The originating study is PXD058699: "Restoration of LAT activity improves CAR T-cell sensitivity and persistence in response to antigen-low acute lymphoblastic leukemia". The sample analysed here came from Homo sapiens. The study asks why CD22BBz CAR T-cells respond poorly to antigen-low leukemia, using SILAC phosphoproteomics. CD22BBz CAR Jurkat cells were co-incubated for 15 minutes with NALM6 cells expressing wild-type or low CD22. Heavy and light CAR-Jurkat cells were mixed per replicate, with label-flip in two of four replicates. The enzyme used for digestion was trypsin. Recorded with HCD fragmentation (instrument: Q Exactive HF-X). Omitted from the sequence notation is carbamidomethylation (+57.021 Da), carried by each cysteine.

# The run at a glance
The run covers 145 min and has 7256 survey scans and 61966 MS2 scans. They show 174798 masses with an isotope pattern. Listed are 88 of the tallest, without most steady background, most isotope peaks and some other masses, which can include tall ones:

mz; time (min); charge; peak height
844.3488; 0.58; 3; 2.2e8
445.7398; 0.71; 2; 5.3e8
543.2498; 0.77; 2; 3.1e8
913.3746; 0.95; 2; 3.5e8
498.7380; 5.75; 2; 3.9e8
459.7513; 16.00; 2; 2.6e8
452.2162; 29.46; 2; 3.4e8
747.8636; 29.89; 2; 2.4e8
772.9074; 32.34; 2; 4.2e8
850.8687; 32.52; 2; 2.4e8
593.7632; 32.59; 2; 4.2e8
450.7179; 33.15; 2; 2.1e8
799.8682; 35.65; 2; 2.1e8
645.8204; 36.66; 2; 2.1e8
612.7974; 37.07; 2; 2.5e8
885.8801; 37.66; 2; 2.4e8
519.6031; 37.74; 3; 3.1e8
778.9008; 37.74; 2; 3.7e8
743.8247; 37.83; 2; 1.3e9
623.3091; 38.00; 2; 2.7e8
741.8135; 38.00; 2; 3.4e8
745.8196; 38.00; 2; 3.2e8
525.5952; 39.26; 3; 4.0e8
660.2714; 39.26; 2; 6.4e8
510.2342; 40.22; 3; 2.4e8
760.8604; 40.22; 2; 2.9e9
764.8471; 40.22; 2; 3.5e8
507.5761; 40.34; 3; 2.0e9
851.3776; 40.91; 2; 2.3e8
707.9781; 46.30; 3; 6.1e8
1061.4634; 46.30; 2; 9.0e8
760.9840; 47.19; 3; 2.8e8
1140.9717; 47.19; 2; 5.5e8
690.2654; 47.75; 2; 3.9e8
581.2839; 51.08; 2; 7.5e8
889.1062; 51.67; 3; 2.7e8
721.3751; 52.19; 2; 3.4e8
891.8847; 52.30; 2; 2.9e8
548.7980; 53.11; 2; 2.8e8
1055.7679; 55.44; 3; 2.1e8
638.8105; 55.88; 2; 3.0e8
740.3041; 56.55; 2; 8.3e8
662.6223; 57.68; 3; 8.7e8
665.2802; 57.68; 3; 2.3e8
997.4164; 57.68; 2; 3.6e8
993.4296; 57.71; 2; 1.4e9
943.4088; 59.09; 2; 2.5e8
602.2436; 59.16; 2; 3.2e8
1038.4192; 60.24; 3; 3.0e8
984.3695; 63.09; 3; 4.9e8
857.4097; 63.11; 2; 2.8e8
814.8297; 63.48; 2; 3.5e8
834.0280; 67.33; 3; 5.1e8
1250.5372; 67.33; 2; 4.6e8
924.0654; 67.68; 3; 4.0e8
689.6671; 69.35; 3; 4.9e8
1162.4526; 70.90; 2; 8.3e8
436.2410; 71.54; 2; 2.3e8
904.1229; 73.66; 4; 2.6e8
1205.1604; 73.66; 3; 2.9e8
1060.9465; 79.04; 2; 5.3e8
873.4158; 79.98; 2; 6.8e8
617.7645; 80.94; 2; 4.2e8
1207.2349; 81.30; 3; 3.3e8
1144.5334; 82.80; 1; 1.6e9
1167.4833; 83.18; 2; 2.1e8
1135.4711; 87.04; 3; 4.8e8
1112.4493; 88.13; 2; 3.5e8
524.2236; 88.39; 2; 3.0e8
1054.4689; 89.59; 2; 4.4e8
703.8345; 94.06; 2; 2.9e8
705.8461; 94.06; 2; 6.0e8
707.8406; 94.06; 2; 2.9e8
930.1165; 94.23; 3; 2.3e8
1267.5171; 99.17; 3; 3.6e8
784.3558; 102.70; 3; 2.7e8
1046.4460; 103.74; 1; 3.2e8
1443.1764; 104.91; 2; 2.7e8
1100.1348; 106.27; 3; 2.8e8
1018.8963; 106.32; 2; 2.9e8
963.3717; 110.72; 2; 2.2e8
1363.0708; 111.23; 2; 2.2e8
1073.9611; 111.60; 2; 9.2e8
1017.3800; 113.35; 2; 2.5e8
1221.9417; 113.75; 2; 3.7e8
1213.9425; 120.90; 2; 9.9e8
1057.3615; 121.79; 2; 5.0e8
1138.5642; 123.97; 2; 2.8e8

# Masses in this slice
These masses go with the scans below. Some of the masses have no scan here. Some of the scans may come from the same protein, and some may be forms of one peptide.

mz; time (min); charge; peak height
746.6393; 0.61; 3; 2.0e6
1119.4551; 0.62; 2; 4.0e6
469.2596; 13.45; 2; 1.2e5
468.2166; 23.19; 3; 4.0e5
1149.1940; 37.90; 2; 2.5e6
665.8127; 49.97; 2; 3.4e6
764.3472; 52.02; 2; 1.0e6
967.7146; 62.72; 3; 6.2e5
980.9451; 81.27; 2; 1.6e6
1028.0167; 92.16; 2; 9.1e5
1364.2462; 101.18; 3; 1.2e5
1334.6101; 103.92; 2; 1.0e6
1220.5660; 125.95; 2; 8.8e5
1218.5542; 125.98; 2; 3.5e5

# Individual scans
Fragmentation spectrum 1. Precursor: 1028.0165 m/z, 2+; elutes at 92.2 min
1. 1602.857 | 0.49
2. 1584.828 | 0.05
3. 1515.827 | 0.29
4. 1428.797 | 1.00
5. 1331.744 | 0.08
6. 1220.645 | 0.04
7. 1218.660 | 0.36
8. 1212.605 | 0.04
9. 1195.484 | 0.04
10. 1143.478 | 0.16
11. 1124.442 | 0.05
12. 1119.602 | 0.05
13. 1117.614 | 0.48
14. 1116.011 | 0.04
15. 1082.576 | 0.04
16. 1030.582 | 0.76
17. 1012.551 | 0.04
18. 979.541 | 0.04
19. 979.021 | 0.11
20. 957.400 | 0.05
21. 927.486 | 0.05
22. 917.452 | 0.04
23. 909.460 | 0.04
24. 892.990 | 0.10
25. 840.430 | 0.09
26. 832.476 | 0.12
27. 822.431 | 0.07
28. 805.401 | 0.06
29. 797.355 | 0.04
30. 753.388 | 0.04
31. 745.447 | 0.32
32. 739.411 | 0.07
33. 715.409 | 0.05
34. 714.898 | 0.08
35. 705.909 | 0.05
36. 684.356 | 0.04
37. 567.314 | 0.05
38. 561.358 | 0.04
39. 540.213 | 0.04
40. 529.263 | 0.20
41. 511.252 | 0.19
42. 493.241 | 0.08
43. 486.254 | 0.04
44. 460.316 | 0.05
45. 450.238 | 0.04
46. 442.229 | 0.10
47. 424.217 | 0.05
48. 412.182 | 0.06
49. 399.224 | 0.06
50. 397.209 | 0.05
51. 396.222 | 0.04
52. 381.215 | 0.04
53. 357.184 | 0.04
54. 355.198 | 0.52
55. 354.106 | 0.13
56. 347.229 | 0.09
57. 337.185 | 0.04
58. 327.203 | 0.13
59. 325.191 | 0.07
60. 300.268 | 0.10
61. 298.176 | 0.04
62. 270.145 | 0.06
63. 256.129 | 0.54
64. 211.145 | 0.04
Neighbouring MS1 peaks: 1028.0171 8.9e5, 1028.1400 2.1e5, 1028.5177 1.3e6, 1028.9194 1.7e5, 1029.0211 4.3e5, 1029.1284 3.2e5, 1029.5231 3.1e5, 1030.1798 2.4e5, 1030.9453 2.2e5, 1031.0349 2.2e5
Explained peaks: 211.145 = PL internal | 256.129 = b3-H3PO4 | 298.176 = SPL internal | 347.229 = y3 | 354.106 = b3 | 355.198 = b4-H3PO4 | 399.224 = SPLT internal | 442.229 = b5-H3PO4 | 460.316 = y4 | 486.254 = PSTLS internal | 529.263 = b6-H3PO4 | 540.213 = b5 | 561.358 = y5 | 714.898 = y14^2+ | 745.447 = y7 | 832.476 = y8 | 892.990 = y18-H3PO4^2+ | 927.486 = b10-H3PO4 | 979.021 = precursor-H3PO4^2+ | 1030.582 = y10 | 1117.614 = y11 | 1212.605 = b13-H3PO4 | 1218.660 = y12 | 1331.744 = y13 | 1428.797 = y14 | 1515.827 = y15 | 1602.857 = y16
Suggested sequence: TAT[+79.9663]VSSPLTSPTSPSTLSLK [0.60] / T[+79.9663]ATVSSPLTSPTSPSTLSLK [0.35]
From: Bridging integrator 2 (BIN2, Q9UBW5)

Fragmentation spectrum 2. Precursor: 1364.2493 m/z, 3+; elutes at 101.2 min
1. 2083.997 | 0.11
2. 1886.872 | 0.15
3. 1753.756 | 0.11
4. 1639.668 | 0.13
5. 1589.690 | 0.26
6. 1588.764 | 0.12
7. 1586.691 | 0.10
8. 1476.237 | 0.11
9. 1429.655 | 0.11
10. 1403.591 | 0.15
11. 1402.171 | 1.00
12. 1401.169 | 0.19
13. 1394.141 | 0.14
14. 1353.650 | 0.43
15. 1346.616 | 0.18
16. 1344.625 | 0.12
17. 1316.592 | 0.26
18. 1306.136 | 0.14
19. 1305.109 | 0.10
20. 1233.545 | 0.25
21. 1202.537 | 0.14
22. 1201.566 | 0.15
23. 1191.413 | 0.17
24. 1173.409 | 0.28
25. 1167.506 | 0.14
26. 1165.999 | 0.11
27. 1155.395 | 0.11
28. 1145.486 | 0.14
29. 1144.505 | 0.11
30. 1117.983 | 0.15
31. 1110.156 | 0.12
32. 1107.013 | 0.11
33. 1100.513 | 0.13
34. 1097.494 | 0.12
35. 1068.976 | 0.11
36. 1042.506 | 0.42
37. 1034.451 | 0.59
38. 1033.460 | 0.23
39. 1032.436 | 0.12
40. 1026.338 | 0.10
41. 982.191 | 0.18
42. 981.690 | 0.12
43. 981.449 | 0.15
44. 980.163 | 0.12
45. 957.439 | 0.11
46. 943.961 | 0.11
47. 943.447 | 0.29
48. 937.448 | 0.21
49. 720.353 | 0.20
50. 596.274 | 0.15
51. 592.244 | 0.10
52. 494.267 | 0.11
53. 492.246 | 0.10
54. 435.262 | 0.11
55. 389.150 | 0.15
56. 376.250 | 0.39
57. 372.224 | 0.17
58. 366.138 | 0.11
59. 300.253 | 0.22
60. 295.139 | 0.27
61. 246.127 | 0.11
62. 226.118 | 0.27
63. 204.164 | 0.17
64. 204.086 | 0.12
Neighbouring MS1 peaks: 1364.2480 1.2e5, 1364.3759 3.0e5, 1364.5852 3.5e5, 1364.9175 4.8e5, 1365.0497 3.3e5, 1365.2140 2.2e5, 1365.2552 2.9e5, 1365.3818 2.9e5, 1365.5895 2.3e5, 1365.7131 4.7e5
Explained peaks: 492.246 = PPPAE internal | 943.447 = y17^2+ | 1034.451 = y9 | 1042.506 = y19^2+ | 1107.013 = y20^2+ | 1144.505 = y10-H2O | 1145.486 = y10-NH3 | 1233.545 = y11 | 1305.109 = y24^2+ | 1344.625 = y25-H2O^2+ | 1346.616 = y12 | 1353.650 = y25^2+ | 1402.171 = y26^2+ | 1588.764 = y14 | 2083.997 = y19
Suggested sequence: GQNGDDSS[+79.9663]AGGDFPPPAEVEPTPEAELLAQPCHDSEASK[+4.0251] [0.45] / GQNGDDS[+79.9663]SAGGDFPPPAEVEPTPEAELLAQPCHDSEASK[+4.0251] [0.45]
From: Protein HEXIM1 (HEXIM1, O94992)

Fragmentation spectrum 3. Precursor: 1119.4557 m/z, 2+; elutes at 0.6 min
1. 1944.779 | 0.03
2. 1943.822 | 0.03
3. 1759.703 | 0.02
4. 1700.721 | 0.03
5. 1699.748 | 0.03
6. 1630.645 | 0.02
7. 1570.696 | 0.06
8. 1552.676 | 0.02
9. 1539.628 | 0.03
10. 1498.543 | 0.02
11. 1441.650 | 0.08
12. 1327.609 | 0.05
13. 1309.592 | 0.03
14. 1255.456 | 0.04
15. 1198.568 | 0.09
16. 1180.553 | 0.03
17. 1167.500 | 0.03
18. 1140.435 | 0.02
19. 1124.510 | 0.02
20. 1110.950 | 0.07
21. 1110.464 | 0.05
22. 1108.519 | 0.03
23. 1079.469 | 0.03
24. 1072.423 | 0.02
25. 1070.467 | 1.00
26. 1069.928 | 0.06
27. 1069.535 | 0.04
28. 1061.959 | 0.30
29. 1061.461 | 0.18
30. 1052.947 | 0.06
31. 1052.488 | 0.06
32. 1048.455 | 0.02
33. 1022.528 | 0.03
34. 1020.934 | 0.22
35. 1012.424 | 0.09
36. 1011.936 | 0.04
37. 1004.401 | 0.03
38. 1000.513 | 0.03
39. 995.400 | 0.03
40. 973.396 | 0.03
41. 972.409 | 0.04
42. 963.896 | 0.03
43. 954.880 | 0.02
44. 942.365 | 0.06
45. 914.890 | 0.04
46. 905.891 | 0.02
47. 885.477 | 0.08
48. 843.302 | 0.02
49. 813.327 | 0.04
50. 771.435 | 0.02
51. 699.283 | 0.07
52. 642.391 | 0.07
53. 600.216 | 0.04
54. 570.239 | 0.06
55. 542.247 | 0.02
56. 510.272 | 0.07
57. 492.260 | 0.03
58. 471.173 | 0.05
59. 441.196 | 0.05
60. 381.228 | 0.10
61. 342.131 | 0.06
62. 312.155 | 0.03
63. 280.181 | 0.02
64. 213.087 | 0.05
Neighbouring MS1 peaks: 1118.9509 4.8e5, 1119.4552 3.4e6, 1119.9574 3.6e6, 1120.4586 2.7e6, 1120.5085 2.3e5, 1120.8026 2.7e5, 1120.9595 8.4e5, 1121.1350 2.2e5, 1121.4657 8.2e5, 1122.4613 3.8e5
Explained peaks: 213.087 = PD internal | 280.181 = y2 | 312.155 = b3 | 342.131 = PDE internal | 381.228 = y3 | 441.196 = b4 | 471.173 = PDEE internal | 492.260 = y4-H2O | 510.272 = y4 | 542.247 = a5 | 570.239 = b5 | 600.216 = PDEEE internal | 642.391 = y5 | 699.283 = b6 | 771.435 = y6 | 813.327 = b7 | 885.477 = y7 | 914.890 = y15-H3PO4^2+ | 942.365 = b8 | 954.880 = y15-H2O^2+ | 972.409 = y16-H3PO4^2+ | 995.400 = b17-H3PO4^2+ | 1000.513 = y8 | 1020.934 = y17-H3PO4^2+ | 1069.535 = y9-H3PO4 | 1069.928 = y17^2+ | 1070.467 = precursor-H3PO4^2+ | 1110.950 = precursor-NH3^2+ | 1140.435 = b10-H3PO4 | 1167.500 = y9 | 1198.568 = y10-H3PO4 | 1255.456 = b11-H3PO4 | 1327.609 = y11-H3PO4 | 1441.650 = y12-H3PO4 | 1498.543 = b13-H3PO4 | 1539.628 = y12 | 1570.696 = y13-H3PO4 | 1699.748 = y14-H3PO4 | 1759.703 = b15-H3PO4 | 1943.822 = y16-H3PO4
Suggested sequence: VPDEEENEES[+79.9663]DNEK[+4.0251]ETEK[+4.0251] [0.99]
From: DNA topoisomerase 2-alpha (TOP2A, P11388)

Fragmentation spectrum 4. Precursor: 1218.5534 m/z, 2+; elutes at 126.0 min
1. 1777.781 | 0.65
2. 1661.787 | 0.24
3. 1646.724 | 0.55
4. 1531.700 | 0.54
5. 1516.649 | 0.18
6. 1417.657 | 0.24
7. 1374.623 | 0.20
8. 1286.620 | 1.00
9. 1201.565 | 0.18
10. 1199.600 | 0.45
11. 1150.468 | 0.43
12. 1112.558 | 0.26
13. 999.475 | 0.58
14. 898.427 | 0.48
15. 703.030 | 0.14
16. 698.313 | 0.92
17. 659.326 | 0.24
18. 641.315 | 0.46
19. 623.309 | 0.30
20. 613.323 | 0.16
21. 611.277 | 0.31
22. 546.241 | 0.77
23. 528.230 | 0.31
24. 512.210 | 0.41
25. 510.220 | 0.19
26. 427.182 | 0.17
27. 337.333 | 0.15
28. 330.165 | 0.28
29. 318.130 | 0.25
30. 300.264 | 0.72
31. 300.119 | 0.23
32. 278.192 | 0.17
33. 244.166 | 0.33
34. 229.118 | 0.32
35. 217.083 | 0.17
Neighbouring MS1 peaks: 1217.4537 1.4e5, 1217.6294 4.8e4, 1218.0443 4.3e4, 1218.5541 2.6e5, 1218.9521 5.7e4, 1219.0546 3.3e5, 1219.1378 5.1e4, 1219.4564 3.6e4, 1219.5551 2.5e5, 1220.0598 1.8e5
Explained peaks: 217.083 = TD internal | 229.118 = b2 | 244.166 = y2 | 300.119 = TDT-H2O internal | 318.130 = TDT internal | 330.165 = b3 | 427.182 = b4-H2O | 512.210 = y4 | 528.230 = b5-H2O | 546.241 = b5 | 611.277 = y5 | 641.315 = b6-H2O | 659.326 = b6 | 698.313 = y6 | 898.427 = y8 | 999.475 = y9 | 1112.558 = y10 | 1150.468 = b10 | 1199.600 = y11 | 1286.620 = y12 | 1417.657 = y13 | 1531.700 = y14 | 1646.724 = y15 | 1777.781 = y16
Suggested sequence: DLTDTLMDNMSSLTSLSVST[+79.9663]PK [0.75] / DLTDTLMDNMSSLTSLSVS[+79.9663]TPK [0.20]
From: SCY1-like protein 2 (SCYL2, Q6P3W7)

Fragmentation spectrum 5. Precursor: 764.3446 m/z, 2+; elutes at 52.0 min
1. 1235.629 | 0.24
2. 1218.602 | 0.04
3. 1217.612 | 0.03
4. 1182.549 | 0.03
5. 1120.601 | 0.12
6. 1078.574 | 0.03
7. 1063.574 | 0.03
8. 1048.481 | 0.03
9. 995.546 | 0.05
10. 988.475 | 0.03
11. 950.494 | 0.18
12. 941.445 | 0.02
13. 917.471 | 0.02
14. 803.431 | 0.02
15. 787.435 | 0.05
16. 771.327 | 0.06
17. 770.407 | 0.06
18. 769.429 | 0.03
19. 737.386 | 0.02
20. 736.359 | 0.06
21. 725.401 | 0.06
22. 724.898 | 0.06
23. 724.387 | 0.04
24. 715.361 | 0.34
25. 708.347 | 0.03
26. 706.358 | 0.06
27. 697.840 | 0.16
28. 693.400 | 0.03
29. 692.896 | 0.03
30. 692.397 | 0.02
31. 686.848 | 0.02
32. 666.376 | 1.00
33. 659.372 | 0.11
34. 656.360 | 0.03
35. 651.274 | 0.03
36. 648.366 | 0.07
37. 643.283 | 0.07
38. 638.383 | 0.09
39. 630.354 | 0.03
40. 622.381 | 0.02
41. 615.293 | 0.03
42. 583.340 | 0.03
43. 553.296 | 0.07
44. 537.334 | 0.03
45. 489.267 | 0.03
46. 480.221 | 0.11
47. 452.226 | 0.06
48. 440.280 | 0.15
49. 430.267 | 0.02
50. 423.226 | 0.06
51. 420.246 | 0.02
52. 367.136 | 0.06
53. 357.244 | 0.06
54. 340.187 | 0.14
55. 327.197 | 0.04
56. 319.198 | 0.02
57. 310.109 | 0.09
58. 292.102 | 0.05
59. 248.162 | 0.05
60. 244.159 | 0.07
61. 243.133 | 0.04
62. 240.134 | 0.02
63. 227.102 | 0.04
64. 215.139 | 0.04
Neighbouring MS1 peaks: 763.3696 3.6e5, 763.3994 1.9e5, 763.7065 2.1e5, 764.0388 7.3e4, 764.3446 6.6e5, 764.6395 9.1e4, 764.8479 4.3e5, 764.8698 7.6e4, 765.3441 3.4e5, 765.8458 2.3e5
Explained peaks: 248.162 = y2 | 292.102 = b3-H2O | 310.109 = b3 | 319.198 = y3 | 367.136 = b4 | 420.246 = y4 | 452.226 = a5 | 480.221 = b5 | 489.267 = y5-H3PO4 | 615.293 = a6 | 643.283 = b6 | 659.372 = y7-H3PO4 | 686.848 = y13-H3PO4^2+ | 715.361 = precursor-H3PO4^2+ | 787.435 = y8-H3PO4 | 941.445 = b9 | 950.494 = y9-H3PO4 | 1048.481 = y9 | 1063.574 = y10-H3PO4 | 1120.601 = y11-H3PO4 | 1182.549 = b12-H3PO4 | 1235.629 = y12-H3PO4
Suggested sequence: GHDGLYQGLS[+79.9663]TATK [0.95]
From: T-cell surface glycoprotein CD3 zeta chain (CD247, P20963)

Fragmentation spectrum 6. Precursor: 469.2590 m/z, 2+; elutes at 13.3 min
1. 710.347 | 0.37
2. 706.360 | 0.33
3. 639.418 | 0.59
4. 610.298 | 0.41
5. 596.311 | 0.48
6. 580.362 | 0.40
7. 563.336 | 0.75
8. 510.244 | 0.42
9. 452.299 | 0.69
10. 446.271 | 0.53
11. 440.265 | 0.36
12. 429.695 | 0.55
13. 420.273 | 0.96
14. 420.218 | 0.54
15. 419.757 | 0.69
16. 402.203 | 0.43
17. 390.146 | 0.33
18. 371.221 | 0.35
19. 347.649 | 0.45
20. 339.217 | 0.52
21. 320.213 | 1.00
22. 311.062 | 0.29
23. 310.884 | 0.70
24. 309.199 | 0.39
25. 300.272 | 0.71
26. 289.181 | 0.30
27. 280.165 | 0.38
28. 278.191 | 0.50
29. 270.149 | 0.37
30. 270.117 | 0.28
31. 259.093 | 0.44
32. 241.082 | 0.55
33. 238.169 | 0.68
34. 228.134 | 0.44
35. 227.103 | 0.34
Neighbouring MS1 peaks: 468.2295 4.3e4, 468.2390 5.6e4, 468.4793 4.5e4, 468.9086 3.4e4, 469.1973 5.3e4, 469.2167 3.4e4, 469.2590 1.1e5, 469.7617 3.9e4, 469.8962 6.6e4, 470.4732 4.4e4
Explained peaks: 238.169 = y2 | 241.082 = b2-H2O | 259.093 = b2 | 339.217 = y3 | 452.299 = y4 | 563.336 = y5-NH3 | 580.362 = y5
Suggested sequence: EEVQLTSK[+4.0251] [0.99]
From: Stalled ribosome sensor GCN1 (GCN1, Q92616)

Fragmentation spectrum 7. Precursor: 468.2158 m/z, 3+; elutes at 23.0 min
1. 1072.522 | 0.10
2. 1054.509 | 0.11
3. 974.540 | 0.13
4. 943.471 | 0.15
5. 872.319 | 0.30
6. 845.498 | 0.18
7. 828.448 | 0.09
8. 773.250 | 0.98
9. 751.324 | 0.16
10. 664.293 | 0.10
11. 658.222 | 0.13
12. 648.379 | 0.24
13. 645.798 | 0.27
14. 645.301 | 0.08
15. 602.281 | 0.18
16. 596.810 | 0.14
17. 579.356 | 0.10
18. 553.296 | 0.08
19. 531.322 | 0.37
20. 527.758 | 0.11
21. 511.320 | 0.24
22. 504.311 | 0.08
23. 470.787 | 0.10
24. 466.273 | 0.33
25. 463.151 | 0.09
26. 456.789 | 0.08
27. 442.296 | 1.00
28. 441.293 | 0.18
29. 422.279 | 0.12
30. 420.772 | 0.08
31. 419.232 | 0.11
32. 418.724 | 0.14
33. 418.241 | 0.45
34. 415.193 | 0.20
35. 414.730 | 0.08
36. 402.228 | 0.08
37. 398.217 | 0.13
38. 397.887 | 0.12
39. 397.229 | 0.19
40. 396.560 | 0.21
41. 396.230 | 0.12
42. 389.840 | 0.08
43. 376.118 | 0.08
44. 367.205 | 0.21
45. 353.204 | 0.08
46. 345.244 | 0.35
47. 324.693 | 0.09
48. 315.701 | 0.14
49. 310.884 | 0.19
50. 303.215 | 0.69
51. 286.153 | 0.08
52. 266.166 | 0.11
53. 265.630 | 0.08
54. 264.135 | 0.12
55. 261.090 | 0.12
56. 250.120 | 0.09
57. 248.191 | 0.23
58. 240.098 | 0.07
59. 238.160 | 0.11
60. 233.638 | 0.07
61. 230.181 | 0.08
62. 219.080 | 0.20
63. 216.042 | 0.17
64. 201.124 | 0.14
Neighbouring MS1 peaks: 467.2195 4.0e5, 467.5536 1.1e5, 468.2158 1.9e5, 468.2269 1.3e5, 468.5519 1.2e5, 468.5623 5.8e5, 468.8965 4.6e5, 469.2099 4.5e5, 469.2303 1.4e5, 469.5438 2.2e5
Explained peaks: 216.042 = Imm-Y(ph) | 266.166 = y4^2+ | 286.153 = b2 | 303.215 = y2 | 315.701 = y5^2+ | 415.193 = b3 | 418.241 = y3 | 531.322 = y4 | 658.222 = b4 | 773.250 = b5 | 872.319 = b6
Suggested sequence: REEY[+79.9663]DVLDKR [0.99]
From: T-cell surface glycoprotein CD3 zeta chain (CD247, P20963)

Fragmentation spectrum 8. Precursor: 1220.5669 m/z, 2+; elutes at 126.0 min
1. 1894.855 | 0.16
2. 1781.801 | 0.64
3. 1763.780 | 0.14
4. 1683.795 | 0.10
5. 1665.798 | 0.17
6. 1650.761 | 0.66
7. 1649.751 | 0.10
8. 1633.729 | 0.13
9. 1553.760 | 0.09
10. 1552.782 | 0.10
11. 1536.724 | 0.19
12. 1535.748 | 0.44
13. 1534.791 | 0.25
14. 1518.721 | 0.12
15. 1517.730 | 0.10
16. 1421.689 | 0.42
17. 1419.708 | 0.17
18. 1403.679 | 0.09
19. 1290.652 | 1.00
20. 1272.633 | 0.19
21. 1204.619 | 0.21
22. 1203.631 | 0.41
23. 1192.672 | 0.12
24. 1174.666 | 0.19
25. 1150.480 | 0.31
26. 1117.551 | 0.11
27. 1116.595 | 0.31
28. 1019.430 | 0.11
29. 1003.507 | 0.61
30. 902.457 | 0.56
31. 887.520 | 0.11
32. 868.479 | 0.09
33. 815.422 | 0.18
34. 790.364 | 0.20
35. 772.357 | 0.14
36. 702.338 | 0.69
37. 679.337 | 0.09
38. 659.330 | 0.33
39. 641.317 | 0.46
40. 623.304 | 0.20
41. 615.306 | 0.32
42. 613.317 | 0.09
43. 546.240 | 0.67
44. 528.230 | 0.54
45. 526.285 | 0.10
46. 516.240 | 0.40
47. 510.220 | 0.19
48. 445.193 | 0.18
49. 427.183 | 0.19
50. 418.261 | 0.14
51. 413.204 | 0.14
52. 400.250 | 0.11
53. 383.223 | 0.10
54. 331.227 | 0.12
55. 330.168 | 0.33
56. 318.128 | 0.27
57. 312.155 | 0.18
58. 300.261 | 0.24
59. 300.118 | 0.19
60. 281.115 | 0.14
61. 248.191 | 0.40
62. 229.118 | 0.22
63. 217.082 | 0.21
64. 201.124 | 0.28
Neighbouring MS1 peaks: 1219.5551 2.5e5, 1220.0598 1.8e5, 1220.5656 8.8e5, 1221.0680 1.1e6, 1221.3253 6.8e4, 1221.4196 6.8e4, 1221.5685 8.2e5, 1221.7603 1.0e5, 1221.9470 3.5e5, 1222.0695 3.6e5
Explained peaks: 201.124 = a2 | 217.082 = TD internal | 229.118 = b2 | 248.191 = y2 | 300.118 = TDT-H2O internal | 312.155 = b3-H2O | 318.128 = TDT internal | 330.168 = b3 | 331.227 = y3-H3PO4 | 418.261 = y4-H3PO4 | 427.183 = b4-H2O | 445.193 = b4 | 516.240 = y4 | 528.230 = b5-H2O | 546.240 = b5 | 615.306 = y5 | 641.317 = b6-H2O | 659.330 = b6 | 702.338 = y6 | 772.357 = b7-H2O | 790.364 = b7 | 815.422 = y7 | 902.457 = y8 | 1003.507 = y9 | 1019.430 = b9 | 1116.595 = y10 | 1150.480 = b10 | 1192.672 = y12-H3PO4 | 1203.631 = y11 | 1272.633 = y12-H2O | 1290.652 = y12 | 1403.679 = y13-H2O | 1421.689 = y13 | 1517.730 = y14-H2O | 1518.721 = y14-NH3 | 1535.748 = y14 | 1552.782 = y15-H3PO4 | 1633.729 = y15-NH3 | 1650.761 = y15 | 1763.780 = y16-H2O | 1781.801 = y16
Suggested sequence: DLTDTLMDNMSSLTSLSVST[+79.9663]PK[+4.0251] [0.95]
From: SCY1-like protein 2 (SCYL2, Q6P3W7)

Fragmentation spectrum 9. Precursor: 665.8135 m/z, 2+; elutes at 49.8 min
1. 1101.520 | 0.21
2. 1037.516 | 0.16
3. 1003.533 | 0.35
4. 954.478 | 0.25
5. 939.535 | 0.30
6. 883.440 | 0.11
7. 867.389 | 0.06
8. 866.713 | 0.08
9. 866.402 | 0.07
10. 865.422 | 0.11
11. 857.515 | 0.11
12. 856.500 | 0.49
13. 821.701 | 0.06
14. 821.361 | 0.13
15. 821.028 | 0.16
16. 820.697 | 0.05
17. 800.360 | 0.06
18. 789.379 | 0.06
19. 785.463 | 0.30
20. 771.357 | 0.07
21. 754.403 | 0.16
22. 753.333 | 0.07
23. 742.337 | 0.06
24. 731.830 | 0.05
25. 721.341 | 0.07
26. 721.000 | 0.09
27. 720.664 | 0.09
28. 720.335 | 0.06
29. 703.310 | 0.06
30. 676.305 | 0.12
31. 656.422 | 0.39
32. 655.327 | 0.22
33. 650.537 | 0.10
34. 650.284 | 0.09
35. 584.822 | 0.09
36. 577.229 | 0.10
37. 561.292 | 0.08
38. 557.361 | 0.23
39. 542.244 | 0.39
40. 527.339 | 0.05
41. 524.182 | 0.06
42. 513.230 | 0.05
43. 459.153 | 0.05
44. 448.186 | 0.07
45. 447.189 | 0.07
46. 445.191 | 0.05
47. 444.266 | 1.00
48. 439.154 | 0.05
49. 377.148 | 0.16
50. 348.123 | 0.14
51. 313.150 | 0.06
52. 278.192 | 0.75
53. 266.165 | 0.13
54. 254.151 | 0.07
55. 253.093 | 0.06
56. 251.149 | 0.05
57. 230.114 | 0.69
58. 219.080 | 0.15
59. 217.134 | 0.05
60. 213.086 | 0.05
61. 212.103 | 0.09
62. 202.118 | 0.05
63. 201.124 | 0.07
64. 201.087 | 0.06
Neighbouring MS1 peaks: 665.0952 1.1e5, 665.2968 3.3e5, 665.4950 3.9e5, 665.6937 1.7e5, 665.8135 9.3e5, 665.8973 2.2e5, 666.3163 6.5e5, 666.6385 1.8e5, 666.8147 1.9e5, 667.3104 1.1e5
Explained peaks: 201.087 = AE internal | 202.118 = a2 | 212.103 = b2-H2O | 213.086 = b2-NH3 | 219.080 = M[+15.9949]A internal | 230.114 = b2 | 278.192 = y2 | 313.150 = b3-CH4SO | 348.123 = M[+15.9949]AE internal | 377.148 = b3 | 444.266 = y4-H3PO4 | 445.191 = y3 | 447.189 = M[+15.9949]AEV internal | 448.186 = b4 | 513.230 = b5-CH4SO | 542.244 = y4 | 577.229 = b5 | 655.327 = y5 | 656.422 = y6-H3PO4 | 676.305 = b6 | 754.403 = y6 | 785.463 = y7-H3PO4 | 789.379 = b7 | 856.500 = y8-H3PO4 | 865.422 = y7-H2O | 883.440 = y7 | 954.478 = y8 | 1003.533 = y9-H3PO4 | 1037.516 = y9-CH4SO | 1101.520 = y9
Suggested sequence: TQM[+15.9949]AEVLPS[+79.9663]PR[+6.0201] [0.99]
From: DNA topoisomerase 2-alpha (TOP2A, P11388)

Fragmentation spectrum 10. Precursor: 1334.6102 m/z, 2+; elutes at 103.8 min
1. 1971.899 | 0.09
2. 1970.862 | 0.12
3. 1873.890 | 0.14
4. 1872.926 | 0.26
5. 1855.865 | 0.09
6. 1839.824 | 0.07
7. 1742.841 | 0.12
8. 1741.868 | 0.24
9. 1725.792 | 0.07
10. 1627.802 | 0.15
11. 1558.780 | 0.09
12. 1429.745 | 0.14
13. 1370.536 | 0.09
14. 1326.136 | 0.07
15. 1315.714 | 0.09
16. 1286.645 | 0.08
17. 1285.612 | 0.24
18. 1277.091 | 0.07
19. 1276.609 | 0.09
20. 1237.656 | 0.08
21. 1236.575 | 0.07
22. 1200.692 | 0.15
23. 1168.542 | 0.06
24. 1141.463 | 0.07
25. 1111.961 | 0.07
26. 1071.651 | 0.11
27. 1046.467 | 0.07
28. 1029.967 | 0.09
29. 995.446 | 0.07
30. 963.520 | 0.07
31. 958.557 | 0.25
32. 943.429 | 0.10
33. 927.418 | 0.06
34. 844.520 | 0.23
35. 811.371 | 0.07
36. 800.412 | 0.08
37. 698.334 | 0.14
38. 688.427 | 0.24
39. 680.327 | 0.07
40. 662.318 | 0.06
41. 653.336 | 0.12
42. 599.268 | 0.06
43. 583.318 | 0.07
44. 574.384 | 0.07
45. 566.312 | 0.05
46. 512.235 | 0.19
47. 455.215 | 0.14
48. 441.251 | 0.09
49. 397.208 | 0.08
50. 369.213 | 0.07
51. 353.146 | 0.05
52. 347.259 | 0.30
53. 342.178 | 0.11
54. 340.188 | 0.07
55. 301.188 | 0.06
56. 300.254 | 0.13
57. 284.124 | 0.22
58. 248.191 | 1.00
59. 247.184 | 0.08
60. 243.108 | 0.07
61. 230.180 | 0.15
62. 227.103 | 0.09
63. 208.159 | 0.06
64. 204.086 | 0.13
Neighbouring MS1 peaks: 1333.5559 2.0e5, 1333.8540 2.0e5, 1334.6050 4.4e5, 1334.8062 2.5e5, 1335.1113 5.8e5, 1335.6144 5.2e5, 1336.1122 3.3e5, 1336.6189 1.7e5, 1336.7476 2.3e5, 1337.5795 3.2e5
Explained peaks: 227.103 = PE internal | 230.180 = y2-H2O | 243.108 = NQ internal | 248.191 = y2 | 284.124 = b3 | 340.188 = PEL internal | 342.178 = VNQ internal | 347.259 = y3 | 369.213 = a4 | 397.208 = b4 | 455.215 = PELD internal | 512.235 = b5 | 574.384 = y5 | 599.268 = b6 | 680.327 = b7-H2O | 688.427 = y6 | 698.334 = b7 | 811.371 = b8-H2O | 844.520 = y8 | 943.429 = b9 | 958.557 = y9 | 1071.651 = y10 | 1200.692 = y11 | 1285.612 = precursor-H3PO4^2+ | 1315.714 = y12 | 1370.536 = b13-H3PO4 | 1429.745 = y13 | 1558.780 = y14 | 1627.802 = y15-H3PO4 | 1725.792 = y15 | 1741.868 = y16-H3PO4 | 1839.824 = y16 | 1872.926 = y17-H3PO4 | 1970.862 = y17
Suggested sequence: GPELDSVMNS[+79.9663]ENDELNGVNQVVPK[+4.0251] [0.99]
From: Histone-lysine N-methyltransferase, H3 lysine-36 specific (NSD1, Q96L73)

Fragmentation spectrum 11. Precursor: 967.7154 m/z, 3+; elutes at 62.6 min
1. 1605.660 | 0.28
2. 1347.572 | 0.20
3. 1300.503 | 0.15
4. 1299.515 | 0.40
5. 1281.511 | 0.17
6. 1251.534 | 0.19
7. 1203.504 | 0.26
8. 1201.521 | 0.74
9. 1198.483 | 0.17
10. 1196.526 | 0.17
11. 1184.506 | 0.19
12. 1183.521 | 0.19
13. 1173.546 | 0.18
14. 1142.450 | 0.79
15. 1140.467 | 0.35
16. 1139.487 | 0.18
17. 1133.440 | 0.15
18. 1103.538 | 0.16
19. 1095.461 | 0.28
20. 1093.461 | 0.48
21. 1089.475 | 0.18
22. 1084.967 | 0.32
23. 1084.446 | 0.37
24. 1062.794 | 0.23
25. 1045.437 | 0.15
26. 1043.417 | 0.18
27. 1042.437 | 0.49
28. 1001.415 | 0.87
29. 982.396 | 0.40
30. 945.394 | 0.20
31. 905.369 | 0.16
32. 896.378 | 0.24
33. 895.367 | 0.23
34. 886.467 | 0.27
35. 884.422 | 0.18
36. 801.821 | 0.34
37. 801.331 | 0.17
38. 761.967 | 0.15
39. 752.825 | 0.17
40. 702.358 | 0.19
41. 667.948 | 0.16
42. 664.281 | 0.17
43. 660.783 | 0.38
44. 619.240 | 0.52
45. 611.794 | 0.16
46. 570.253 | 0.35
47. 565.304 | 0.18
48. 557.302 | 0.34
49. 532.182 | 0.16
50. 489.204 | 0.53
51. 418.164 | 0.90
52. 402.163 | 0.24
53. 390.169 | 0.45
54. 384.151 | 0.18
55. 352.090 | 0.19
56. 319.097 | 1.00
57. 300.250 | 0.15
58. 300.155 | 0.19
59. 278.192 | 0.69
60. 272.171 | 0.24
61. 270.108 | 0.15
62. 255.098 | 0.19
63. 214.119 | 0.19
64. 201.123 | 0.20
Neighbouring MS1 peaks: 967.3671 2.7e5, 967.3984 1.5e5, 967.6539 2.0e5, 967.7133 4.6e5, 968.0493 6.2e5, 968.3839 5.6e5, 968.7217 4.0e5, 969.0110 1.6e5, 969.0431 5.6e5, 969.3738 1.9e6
Explained peaks: 272.171 = y2 | 352.090 = PSS[+79.9663] internal | 557.302 = y5 | 660.783 = y14-H2O^2+ | 664.281 = b6 | 752.825 = y16-H3PO4^2+ | 884.422 = y10-H3PO4 | 895.367 = y9 | 982.396 = y10 | 1251.534 = y13 | 1281.511 = b12-H2O | 1299.515 = b12
Suggested sequence: ATAS[+79.9663]PRPSS[+79.9663]GNIPS[+79.9663]SPTASGGGS[+79.9663]PTSPR [0.35] / ATAS[+79.9663]PRPS[+79.9663]SGNIPS[+79.9663]SPTASGGGS[+79.9663]PTSPR [0.35] / AT[+79.9663]ASPRPSS[+79.9663]GNIPS[+79.9663]SPTASGGGS[+79.9663]PTSPR [0.05] / ATASPRPS[+79.9663]S[+79.9663]GNIPSS[+79.9663]PTASGGGS[+79.9663]PTSPR [0.05]
From: Bridging integrator 2 (BIN2, Q9UBW5), if the peptide is right

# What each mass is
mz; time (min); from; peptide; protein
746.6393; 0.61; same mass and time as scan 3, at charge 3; VPDEEENEES[+79.9663]DNEK[+4.0251]ETEK[+4.0251]; TOP2A
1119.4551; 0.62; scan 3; VPDEEENEES[+79.9663]DNEK[+4.0251]ETEK[+4.0251]; TOP2A
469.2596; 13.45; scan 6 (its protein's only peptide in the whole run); EEVQLTSK[+4.0251]; GCN1 (rests on one peptide)
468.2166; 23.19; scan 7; REEY[+79.9663]DVLDKR; CD247
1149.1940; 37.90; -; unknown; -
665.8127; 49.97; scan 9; TQM[+15.9949]AEVLPS[+79.9663]PR[+6.0201]; TOP2A
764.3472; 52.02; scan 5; GHDGLYQGLS[+79.9663]TATK; CD247
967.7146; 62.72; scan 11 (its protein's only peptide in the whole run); ATAS[+79.9663]PRPSS[+79.9663]GNIPS[+79.9663]SPTASGGGS[+79.9663]PTSPR (only a guess); BIN2, if the peptide is right (rests on one peptide)
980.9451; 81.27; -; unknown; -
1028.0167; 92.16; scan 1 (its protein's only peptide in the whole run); TAT[+79.9663]VSSPLTSPTSPSTLSLK (site uncertain); BIN2 (rests on one peptide)
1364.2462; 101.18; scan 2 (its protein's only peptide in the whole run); GQNGDDSS[+79.9663]AGGDFPPPAEVEPTPEAELLAQPCHDSEASK[+4.0251] (site uncertain); HEXIM1 (rests on one peptide)
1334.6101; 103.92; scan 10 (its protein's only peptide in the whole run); GPELDSVMNS[+79.9663]ENDELNGVNQVVPK[+4.0251]; NSD1 (rests on one peptide)
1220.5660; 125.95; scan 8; DLTDTLMDNMSSLTSLSVST[+79.9663]PK[+4.0251]; SCYL2
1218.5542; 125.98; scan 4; DLTDTLMDNMSSLTSLSVST[+79.9663]PK (site uncertain); SCYL2

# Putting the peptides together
- Scans 3 and 9: 2 peptides of DNA topoisomerase 2-alpha (TOP2A, P11388). These scans cover residues 1097-1114 and 1205-1215 of its 1531 residues.
- Scans 5 and 7: 2 peptides of T-cell surface glycoprotein CD3 zeta chain (CD247, P20963). These scans cover residues 80-89 and 137-150 of its 164 residues.